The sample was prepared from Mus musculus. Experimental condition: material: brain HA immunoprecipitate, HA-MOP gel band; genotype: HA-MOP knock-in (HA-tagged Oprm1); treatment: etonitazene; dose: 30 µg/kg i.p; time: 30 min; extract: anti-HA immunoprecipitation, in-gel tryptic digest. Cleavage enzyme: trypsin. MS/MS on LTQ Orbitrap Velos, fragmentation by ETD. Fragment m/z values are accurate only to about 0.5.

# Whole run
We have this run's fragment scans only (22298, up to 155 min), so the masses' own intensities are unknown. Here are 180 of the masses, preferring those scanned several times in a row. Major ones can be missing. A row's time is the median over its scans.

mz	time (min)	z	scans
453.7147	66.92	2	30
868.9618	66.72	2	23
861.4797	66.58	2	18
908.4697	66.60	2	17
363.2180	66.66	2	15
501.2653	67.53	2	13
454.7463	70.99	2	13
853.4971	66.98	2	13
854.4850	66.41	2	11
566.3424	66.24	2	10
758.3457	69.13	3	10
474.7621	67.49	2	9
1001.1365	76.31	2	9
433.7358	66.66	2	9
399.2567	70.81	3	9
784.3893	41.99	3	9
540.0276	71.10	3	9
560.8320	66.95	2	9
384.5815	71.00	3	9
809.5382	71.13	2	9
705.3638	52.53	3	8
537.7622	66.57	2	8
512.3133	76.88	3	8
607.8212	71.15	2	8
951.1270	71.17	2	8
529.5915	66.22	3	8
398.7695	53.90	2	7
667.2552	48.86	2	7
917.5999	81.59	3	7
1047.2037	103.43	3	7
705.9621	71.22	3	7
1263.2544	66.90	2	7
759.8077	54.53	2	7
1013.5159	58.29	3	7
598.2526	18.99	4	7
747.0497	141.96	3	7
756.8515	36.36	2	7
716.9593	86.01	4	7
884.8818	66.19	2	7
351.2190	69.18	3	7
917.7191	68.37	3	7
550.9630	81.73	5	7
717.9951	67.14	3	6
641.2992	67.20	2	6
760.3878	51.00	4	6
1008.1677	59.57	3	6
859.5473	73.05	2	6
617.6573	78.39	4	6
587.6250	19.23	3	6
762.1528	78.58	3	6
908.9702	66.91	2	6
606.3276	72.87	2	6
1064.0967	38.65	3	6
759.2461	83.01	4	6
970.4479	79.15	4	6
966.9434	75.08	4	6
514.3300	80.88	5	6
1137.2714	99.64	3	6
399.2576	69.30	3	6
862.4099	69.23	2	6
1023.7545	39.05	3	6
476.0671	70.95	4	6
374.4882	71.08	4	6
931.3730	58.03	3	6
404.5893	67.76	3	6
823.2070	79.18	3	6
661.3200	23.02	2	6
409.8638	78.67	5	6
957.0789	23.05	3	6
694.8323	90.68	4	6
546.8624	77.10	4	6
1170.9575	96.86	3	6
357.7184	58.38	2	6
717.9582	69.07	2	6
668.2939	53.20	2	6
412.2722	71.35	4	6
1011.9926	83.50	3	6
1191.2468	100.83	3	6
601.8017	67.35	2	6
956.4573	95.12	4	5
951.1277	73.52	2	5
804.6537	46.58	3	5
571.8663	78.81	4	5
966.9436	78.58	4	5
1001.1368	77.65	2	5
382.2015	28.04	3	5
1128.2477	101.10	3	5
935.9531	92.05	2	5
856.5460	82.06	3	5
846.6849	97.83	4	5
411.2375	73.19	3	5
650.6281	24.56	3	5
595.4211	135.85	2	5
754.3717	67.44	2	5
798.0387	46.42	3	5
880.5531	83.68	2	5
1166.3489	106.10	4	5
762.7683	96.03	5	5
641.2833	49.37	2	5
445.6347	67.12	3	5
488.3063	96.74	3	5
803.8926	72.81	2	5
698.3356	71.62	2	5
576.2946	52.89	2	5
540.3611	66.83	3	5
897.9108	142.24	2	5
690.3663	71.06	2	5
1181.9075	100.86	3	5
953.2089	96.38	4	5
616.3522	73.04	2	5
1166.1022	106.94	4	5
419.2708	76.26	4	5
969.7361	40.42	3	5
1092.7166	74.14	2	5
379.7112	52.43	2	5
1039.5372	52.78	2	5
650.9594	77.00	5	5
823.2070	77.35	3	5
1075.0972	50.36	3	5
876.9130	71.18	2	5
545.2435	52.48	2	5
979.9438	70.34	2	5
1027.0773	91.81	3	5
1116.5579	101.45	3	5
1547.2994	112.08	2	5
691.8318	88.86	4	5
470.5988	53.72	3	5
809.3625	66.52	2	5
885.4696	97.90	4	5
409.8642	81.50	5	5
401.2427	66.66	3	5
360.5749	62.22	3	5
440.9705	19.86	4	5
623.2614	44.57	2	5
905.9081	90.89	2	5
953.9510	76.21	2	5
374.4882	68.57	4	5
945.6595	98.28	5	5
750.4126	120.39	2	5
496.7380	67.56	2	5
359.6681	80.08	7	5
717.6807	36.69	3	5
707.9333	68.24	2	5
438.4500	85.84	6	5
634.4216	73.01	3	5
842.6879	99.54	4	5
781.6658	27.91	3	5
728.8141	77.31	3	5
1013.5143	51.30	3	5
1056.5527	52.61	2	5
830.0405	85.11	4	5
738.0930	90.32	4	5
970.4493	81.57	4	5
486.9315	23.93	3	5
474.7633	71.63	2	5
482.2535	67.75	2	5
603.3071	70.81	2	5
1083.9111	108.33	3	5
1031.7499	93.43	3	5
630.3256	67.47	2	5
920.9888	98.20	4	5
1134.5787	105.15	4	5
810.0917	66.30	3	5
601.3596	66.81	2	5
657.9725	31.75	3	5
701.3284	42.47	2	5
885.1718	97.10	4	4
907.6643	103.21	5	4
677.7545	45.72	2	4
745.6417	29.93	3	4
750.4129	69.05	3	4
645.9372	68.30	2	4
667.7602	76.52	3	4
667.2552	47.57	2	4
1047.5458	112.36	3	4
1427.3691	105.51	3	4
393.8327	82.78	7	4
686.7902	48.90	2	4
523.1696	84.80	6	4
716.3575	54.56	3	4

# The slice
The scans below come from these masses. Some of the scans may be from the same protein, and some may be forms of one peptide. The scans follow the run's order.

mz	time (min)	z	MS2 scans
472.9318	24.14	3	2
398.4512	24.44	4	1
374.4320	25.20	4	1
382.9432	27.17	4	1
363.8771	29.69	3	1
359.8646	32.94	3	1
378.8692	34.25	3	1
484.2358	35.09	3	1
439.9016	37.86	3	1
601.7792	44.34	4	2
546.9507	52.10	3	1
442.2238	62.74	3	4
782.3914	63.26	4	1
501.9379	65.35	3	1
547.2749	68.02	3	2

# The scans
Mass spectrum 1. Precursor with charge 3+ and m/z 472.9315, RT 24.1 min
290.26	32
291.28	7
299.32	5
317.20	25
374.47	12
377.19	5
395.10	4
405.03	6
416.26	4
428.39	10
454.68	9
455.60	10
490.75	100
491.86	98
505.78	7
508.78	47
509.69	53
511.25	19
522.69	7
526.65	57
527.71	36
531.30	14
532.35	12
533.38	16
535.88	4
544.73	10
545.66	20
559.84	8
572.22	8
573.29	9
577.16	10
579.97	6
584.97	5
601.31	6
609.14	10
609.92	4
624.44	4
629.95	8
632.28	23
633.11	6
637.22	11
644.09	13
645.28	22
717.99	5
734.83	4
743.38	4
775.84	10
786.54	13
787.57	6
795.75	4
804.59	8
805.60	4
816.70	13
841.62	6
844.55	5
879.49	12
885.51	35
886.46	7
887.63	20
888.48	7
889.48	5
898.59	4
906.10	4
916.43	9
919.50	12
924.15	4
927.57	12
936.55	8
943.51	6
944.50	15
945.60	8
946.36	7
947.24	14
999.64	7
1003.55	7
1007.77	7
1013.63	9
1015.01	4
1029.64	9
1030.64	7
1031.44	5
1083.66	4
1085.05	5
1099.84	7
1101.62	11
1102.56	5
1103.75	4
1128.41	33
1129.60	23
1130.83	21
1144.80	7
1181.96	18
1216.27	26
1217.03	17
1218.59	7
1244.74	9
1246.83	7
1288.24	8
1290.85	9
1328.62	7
Identified fragments:
z3+: 317.20
z5+: 531.30
z6+: 632.28
z8+: 885.51
z9+: 1013.63
z10+: 1128.41
z12++: 637.22
c3+: 290.26
c5+: 533.38
c7+: 786.54
c8+: 887.63
c10+: 1101.62
c11++: 609.14
Putative peptide: KGSDKRPTLTDAK
Posterior probability: 0.99
Other contenders: none

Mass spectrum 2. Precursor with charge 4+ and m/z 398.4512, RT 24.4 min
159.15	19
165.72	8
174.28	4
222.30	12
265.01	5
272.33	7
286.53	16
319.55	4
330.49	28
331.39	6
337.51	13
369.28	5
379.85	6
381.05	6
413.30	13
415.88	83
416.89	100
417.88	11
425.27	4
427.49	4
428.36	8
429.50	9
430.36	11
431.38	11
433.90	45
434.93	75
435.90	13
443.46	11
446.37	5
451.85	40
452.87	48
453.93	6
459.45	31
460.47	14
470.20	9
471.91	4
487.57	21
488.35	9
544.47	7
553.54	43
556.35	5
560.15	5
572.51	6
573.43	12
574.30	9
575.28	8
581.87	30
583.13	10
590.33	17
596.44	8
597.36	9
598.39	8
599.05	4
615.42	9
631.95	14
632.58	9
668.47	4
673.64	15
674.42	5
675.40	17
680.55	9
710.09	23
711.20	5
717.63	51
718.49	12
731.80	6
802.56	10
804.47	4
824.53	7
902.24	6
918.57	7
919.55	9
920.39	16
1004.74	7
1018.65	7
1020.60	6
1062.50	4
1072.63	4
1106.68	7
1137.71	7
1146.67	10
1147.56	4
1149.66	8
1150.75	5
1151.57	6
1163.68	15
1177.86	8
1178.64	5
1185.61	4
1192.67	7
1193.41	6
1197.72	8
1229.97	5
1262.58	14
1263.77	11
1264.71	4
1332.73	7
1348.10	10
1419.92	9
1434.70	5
Identified fragments:
z1+: 159.15
z4+: 430.36
z6+: 574.30
z7+: 675.40
z9+: 919.55
z10+: 1020.60
z11+: 1149.66
z12+: 1262.58
z12++: 631.95
z13++: 710.09
c1+: 174.28
c2++: 165.72
c3+: 443.46
c4+: 572.51
c6+: 802.56
c7++: 459.45
c8+: 1018.65
c9++: 553.54
c10++: 581.87
c13++: 717.63
Putative peptide: RRLETEDTSGSPSR
Posterior probability: 0.99
Other contenders: none

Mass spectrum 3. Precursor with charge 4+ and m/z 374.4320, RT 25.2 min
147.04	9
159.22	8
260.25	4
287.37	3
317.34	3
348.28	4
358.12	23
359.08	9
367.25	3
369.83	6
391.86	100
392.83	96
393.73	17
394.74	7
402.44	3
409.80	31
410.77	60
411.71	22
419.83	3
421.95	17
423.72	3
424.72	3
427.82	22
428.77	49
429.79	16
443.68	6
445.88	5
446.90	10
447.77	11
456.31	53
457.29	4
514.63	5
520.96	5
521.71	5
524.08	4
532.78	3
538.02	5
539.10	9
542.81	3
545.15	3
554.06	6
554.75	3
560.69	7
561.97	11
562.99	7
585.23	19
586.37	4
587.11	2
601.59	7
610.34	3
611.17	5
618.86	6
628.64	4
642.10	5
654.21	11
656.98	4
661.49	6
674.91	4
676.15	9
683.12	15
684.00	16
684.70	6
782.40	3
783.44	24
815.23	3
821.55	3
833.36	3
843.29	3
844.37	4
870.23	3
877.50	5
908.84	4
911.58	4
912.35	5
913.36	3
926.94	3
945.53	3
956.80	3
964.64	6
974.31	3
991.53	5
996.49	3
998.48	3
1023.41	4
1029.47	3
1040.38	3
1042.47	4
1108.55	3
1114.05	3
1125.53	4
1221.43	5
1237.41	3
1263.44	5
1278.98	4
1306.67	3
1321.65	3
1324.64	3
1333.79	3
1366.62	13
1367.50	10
Identified fragments:
z5+: 585.23
z6++: 358.12
z7++: 421.95
z10+: 1125.53
c5+: 539.10
c6+: 654.21
c7++: 391.86
c1+ or y1+: 147.04
z4+ or c8++: 456.31
c12++ or y12++: 683.12
Putative peptide: ESHPADKEEVPEK
Posterior probability: 0.99
Other contenders: none

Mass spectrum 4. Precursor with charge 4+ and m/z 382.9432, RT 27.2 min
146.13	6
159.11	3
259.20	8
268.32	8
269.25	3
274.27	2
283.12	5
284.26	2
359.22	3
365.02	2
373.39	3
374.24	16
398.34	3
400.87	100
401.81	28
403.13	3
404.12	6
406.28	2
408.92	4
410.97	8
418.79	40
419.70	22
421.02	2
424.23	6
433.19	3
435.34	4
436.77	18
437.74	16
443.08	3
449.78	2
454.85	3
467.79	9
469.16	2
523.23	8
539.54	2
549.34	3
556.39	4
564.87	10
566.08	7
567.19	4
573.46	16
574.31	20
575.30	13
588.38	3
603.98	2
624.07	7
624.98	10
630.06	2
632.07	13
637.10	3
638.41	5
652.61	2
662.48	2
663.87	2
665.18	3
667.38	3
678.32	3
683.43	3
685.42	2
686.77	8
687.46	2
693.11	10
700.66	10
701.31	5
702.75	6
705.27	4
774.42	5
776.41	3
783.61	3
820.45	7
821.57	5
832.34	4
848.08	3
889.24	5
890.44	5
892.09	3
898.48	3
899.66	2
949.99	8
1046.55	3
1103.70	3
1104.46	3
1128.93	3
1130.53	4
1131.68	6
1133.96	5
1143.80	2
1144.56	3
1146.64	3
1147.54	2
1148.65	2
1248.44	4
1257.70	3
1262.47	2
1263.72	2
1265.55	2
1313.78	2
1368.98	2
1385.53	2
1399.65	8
Identified fragments:
z2+: 268.32
z12++: 693.11
c2+: 146.13
c3+: 283.12
c7+: 683.43
c8+: 820.45
c12++: 632.07
c13++: 700.66
Putative peptide: AGHLTSVHSPEEHK
Posterior probability: 0.70
Other contenders: something else, probability 0.30

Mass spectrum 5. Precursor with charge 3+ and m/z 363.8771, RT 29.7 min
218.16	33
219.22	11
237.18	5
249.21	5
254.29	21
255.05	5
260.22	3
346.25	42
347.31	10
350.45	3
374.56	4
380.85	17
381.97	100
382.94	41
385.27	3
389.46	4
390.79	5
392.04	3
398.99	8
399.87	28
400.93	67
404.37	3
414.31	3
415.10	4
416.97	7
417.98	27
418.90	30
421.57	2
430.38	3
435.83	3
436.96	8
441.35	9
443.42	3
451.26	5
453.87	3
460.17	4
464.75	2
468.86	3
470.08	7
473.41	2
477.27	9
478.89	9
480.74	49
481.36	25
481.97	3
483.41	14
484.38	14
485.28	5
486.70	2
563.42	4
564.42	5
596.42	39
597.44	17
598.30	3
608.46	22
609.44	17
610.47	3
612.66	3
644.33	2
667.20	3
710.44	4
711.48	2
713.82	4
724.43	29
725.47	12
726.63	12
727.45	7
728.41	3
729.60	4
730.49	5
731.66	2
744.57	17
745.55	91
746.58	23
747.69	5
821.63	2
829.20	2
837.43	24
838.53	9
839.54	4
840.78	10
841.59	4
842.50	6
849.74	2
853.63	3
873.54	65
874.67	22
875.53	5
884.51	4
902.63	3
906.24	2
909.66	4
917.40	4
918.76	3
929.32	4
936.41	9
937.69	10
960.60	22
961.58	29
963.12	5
Identified fragments:
z2+: 218.16
z3+: 346.25
z4+: 483.41
z5+: 596.42
z6+: 724.43
z7+: 837.43
c2+: 254.29
c5+: 608.46
c6+: 745.55
c7+: 873.54
c8+: 960.60
c8++: 480.74
Putative peptide: HVLQIHQSK
Posterior probability: 0.99
Other contenders: none

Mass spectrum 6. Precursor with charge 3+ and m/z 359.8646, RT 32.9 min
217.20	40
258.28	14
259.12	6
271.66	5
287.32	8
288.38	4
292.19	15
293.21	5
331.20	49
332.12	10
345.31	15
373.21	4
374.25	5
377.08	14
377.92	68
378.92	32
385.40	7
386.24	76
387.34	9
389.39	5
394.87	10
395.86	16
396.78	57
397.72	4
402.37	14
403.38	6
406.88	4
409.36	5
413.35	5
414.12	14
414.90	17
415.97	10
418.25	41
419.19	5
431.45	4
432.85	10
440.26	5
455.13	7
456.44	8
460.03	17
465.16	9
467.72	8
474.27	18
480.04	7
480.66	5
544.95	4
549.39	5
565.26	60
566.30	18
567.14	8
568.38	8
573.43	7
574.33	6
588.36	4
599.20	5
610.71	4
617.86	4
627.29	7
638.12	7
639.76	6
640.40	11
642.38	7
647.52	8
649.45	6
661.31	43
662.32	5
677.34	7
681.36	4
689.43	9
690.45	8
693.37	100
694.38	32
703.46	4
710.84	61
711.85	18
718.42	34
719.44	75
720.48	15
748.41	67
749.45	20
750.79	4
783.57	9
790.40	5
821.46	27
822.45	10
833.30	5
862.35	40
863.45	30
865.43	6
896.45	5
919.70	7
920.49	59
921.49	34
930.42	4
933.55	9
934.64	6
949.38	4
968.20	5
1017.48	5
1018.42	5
Identified fragments:
z3+: 386.24
z5+: 661.31
z6+: 748.41
z7+: 862.35
z8+: 933.55
c2+: 217.20
c3+: 331.20
c4+: 418.25
c5+: 565.26
c6+: 693.37
c7+: 821.46
c8+: 920.49
Putative peptide: KANSFQQVR
Posterior probability: 0.99
Other contenders: none

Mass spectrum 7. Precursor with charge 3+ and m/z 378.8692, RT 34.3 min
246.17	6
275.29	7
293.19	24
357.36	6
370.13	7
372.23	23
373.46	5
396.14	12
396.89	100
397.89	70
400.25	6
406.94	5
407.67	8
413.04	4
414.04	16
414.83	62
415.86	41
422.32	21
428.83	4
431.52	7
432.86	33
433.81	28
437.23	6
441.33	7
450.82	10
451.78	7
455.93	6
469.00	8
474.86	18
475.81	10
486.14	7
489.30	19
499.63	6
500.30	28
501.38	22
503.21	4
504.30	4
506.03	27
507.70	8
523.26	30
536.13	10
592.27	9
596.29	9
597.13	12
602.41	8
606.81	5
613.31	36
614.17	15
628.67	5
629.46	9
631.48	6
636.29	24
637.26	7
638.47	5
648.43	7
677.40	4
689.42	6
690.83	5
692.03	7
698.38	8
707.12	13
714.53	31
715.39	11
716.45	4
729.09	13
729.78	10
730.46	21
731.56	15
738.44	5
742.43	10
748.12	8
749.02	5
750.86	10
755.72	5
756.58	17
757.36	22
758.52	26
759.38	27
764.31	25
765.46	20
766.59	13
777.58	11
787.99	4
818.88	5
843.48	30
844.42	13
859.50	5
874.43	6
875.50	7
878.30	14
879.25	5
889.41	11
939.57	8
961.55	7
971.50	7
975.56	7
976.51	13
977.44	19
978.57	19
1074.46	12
Identified fragments:
z3+: 372.23
z4+: 500.30
z5+: 613.31
z6+: 714.53
z7+: 843.48
z8+: 971.50
c2+: 293.19
c4+: 523.26
c5+: 636.29
c6+: 764.31
c8+: 977.44
c8++: 489.30
c3+ or z7++: 422.32
Putative peptide: M(ox)KETLQNVR
Posterior probability: 0.99
Other contenders: none

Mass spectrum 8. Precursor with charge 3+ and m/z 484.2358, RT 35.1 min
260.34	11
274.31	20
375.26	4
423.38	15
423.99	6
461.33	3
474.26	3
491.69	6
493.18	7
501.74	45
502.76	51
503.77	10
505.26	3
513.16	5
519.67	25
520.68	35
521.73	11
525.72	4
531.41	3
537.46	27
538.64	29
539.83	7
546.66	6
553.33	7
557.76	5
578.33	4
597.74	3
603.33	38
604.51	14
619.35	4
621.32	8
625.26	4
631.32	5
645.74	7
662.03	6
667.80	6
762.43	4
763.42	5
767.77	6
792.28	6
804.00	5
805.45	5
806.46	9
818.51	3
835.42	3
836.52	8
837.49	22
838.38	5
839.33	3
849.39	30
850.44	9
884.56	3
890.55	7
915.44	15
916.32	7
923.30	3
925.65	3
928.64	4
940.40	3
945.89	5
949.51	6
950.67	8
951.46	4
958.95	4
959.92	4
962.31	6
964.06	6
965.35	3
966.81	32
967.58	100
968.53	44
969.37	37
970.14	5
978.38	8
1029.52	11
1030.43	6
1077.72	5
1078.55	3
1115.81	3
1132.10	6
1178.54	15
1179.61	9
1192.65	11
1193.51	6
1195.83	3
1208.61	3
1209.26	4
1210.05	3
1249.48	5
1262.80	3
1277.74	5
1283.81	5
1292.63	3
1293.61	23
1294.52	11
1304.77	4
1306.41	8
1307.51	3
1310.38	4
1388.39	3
Identified fragments:
z2+: 274.31
z5+: 603.33
z8+: 915.44
z9+: 1029.52
z10+: 1192.65
c2+: 260.34
c3+: 423.38
c4+: 537.46
c6+: 762.43
c7+: 849.39
c8+: 978.38
c10+: 1178.54
c11+: 1293.61
Putative peptide: KNYNQPSEVTDR
Posterior probability: 0.99
Other contenders: none

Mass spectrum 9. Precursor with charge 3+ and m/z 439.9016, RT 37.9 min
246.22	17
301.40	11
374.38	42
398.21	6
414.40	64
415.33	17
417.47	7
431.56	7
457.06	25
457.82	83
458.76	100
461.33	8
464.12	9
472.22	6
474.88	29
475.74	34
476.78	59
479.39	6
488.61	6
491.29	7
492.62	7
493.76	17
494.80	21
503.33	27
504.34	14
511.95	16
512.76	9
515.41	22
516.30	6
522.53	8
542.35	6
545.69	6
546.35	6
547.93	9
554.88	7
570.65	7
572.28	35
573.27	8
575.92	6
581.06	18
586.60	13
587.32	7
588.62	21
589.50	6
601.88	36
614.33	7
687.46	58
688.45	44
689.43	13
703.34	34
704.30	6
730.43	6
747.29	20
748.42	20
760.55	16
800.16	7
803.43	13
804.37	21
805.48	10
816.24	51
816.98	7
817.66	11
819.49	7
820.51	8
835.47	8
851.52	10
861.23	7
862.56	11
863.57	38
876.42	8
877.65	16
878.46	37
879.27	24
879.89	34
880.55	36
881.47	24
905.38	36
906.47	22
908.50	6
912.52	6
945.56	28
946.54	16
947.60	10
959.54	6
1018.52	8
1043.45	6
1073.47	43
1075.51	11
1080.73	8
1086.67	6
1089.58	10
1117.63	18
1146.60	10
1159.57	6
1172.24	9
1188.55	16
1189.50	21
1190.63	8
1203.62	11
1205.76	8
Identified fragments:
z3+: 301.40
z4+: 414.40
z5+: 515.41
z6+: 572.28
z7+: 687.46
z8+: 816.24
z9+: 945.56
z10+: 1073.47
z11++: 601.88
c2+: 246.22
c4+: 503.33
c6+: 747.29
c7+: 804.37
c8+: 905.38
c9+: 1018.52
c10+: 1117.63
c11+: 1188.55
c3+ or c6++: 374.38
Putative peptide: VEKEEDGTLVAK
Posterior probability: 0.99
Other contenders: none

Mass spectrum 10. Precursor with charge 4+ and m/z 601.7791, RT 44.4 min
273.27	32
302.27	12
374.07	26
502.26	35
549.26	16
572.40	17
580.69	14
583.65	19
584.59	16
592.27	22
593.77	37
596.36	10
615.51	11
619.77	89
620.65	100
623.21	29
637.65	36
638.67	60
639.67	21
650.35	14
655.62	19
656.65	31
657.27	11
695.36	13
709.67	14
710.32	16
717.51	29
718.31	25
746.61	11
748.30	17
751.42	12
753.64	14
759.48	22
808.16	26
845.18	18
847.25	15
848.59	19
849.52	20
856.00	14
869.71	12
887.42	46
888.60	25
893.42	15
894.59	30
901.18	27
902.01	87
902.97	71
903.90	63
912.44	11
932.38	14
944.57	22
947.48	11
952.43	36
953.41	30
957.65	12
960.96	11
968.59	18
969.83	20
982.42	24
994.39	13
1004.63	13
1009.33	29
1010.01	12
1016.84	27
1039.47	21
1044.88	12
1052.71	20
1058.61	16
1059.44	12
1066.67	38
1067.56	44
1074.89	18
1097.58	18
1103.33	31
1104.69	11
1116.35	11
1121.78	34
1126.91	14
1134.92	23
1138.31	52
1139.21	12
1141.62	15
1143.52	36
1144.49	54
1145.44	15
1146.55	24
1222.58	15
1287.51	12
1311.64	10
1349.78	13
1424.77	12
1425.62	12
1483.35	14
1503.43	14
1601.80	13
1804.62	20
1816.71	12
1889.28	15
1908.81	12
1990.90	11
Identified fragments:
z3+: 273.27
z4+: 374.07
z5+: 502.26
z7+: 717.51
z9+: 887.42
z12+: 1222.58
z13++: 655.62
z17++: 848.59
z20++: 1009.33
z21++: 1052.71
c2+: 302.27
c5+: 623.21
c6+: 710.32
c9+: 982.42
c11++: 592.27
c13++: 709.67
c16++: 845.18
c17+: 1816.71
c18++: 952.43
c22++: 1138.31
Putative peptide: M(ox)HSHPSASNNSYATLGQSQTAAK
Posterior probability: 0.99
Other contenders: none

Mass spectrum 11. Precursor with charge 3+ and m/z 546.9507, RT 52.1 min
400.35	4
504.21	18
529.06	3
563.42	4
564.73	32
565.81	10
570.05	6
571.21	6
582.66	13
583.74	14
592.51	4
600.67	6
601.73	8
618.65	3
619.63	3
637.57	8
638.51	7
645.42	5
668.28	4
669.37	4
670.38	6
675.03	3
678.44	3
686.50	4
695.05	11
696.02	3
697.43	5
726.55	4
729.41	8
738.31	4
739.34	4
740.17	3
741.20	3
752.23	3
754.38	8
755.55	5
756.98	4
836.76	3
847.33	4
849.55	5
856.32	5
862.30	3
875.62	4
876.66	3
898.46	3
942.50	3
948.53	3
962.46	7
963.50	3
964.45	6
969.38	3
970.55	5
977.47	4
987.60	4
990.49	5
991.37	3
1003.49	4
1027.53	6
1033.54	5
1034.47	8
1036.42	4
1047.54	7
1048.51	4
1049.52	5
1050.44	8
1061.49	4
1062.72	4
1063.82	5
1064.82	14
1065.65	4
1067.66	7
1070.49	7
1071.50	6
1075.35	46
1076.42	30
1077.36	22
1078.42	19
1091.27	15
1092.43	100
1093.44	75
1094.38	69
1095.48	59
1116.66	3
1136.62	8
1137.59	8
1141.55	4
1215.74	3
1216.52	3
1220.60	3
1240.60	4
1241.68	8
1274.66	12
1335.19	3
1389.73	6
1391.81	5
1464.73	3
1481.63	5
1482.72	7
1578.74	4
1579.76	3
Identified fragments:
z11+: 1136.62
z13++: 695.05
c4+: 504.21
Putative peptide: M(ox)SDHRPVLTAVSPGR
Posterior probability: 0.90
Other contenders: none

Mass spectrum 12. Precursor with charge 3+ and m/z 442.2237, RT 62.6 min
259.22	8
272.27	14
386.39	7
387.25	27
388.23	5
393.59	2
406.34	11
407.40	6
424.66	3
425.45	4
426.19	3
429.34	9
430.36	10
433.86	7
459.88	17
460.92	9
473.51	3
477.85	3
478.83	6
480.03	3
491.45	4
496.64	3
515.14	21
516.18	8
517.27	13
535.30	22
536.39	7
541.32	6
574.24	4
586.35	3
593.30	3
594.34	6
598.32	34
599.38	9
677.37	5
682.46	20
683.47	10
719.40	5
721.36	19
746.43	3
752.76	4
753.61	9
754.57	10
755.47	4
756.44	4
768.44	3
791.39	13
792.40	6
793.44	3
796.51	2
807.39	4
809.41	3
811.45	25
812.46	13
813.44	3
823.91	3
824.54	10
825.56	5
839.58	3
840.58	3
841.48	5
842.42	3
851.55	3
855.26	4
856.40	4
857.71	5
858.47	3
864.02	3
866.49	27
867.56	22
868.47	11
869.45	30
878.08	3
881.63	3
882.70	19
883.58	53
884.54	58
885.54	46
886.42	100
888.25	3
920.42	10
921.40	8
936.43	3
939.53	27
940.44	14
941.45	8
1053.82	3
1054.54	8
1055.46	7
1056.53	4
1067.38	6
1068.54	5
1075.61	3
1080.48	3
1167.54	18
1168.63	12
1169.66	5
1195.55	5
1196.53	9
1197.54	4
Identified fragments:
z3+: 406.34
z4+: 535.30
z7+: 939.53
c3+: 387.25
c6+: 791.39
c7+: 920.42
z2+ or c2+: 259.22
z9++ or c9++: 598.32
Putative peptide: IQQM(ox)KEEFQK
Posterior probability: 0.90
Other contenders: none

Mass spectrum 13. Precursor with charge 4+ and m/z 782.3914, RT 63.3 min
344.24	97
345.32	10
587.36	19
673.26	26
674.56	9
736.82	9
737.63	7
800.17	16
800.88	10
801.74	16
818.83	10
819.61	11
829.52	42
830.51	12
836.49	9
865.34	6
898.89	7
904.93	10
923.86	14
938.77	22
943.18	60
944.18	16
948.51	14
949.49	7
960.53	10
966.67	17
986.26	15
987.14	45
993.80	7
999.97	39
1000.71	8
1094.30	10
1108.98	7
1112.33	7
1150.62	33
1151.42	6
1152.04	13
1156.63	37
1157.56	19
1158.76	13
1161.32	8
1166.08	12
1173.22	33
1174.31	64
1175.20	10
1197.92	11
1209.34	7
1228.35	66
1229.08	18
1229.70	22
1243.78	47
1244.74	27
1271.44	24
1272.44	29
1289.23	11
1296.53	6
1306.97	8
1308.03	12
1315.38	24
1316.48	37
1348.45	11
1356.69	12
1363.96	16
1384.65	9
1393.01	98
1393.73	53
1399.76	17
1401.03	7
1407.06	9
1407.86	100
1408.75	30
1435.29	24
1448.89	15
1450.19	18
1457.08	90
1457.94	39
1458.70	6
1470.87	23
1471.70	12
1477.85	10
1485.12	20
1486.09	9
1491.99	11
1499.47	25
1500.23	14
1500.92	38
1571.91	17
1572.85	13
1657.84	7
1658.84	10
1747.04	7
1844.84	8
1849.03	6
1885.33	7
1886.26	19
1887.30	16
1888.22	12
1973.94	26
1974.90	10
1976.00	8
Identified fragments:
z3+: 344.24
z6+: 587.36
z18+: 1657.84
z20++: 943.18
z25++: 1228.35
z27++: 1315.38
z28++: 1363.96
z31++: 1499.47
z31+++: 999.97
c7+: 673.26
c8+: 829.52
c11+: 1156.63
c12+: 1243.78
c13+: 1399.76
c14+: 1470.87
c15+: 1571.91
c16+: 1658.84
c19++: 960.53
c25++: 1197.92
c29++: 1393.01
c30++: 1457.08
c26++ or z26++: 1271.44
Putative peptide: LSPSPSSRITISRATSSSSSSSGVGM(ox)SVGQGR
Posterior probability: 0.99
Other contenders: none

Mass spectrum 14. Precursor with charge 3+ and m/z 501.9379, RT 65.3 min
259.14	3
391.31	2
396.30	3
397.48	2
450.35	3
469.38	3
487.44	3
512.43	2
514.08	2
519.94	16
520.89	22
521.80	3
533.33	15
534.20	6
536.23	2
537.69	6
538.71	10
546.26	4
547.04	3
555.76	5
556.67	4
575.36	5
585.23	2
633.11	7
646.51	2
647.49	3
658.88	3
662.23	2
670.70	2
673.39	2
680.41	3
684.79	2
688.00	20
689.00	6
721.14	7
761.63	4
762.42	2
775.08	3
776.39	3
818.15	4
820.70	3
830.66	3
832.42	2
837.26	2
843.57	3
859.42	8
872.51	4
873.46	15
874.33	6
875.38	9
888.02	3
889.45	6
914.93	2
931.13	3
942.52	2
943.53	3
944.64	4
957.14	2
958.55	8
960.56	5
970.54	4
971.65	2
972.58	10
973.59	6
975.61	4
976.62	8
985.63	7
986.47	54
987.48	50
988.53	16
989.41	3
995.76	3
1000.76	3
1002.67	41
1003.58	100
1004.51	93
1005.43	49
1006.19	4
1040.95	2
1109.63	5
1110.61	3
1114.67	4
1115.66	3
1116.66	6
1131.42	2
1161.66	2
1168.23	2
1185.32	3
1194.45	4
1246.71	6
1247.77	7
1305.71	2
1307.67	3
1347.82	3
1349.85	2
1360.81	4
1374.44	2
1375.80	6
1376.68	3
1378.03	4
Identified fragments:
z4+: 533.33
z7+: 872.51
z8+: 985.63
z9+: 1114.67
c3+: 391.31
c8+: 972.58
z11++ or c11++: 688.00
Putative peptide: LLM(ox)EIIPEHHQK
Posterior probability: 0.90
Other contenders: none

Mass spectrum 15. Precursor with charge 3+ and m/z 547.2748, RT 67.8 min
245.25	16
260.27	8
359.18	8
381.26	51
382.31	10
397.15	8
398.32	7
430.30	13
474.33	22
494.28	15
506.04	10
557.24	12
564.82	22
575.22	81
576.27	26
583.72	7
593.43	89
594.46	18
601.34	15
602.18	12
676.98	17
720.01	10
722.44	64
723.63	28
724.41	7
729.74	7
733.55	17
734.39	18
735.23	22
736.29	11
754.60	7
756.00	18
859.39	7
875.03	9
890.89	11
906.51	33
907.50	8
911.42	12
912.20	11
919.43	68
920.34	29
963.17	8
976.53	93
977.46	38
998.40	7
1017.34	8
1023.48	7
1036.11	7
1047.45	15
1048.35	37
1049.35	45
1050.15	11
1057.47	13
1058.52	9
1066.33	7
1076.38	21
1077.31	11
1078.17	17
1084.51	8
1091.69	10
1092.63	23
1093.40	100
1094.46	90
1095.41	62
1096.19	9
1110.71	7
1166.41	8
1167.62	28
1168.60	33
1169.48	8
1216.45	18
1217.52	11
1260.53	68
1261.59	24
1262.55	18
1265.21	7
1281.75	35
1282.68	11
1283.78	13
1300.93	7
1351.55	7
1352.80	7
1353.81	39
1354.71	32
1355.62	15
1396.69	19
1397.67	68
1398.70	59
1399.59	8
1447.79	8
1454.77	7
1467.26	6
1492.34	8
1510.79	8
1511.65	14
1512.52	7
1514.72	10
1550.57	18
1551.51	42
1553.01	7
Identified fragments:
z3+: 381.26
z4+: 494.28
z5+: 593.43
z6+: 722.44
z8+: 906.51
z10+: 1167.62
z11+: 1281.75
z12++: 676.98
c5+: 474.33
c6+: 575.22
c7+: 735.23
c9+: 919.43
c10+: 1048.35
c12+: 1260.53
c13+: 1397.67
c14+: 1510.79
c14++: 756.00
Putative peptide: SSPANTC(cam)SPEVIHLK
Posterior probability: 0.99
Other contenders: none

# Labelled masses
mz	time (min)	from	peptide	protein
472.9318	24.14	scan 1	KGSDKRPTLTDAK	Dgkb
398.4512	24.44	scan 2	RRLETEDTSGSPSR	Lmnb2
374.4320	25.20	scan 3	ESHPADKEEVPEK	Dnajc16
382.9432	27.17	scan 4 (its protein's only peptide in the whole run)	AGHLTSVHSPEEHK (uncertain)	Ncan, if the peptide is right (rests on one peptide)
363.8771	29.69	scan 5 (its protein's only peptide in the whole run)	HVLQIHQSK	Slc6a4 (rests on one peptide)
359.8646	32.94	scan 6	KANSFQQVR	Fcgr1
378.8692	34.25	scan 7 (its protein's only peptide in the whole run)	M(ox)KETLQNVR	Spart (rests on one peptide)
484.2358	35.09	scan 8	KNYNQPSEVTDR	Camkv
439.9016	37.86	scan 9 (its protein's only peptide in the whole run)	VEKEEDGTLVAK	Selenoo (rests on one peptide)
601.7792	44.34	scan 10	M(ox)HSHPSASNNSYATLGQSQTAAK	Shisa6
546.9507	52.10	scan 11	M(ox)SDHRPVLTAVSPGR	Dzank1
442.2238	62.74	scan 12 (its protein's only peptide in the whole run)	IQQM(ox)KEEFQK	Pcnt (rests on one peptide)
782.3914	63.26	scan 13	LSPSPSSRITISRATSSSSSSSGVGM(ox)SVGQGR	Lmnb2
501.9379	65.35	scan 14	LLM(ox)EIIPEHHQK	Exoc7
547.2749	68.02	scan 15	SSPANTC(cam)SPEVIHLK	Dgkb

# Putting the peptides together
- Scans 1 and 15: 2 peptides of Diacylglycerol kinase beta (Dgkb, Q6NS52). These scans cover residues 121-135 and 687-699 of its 802 residues.
- Scans 2 and 13: 2 peptides of Lamin-B2 (Lmnb2, P21619). These scans cover residues 382-413 and 417-430 of its 596 residues.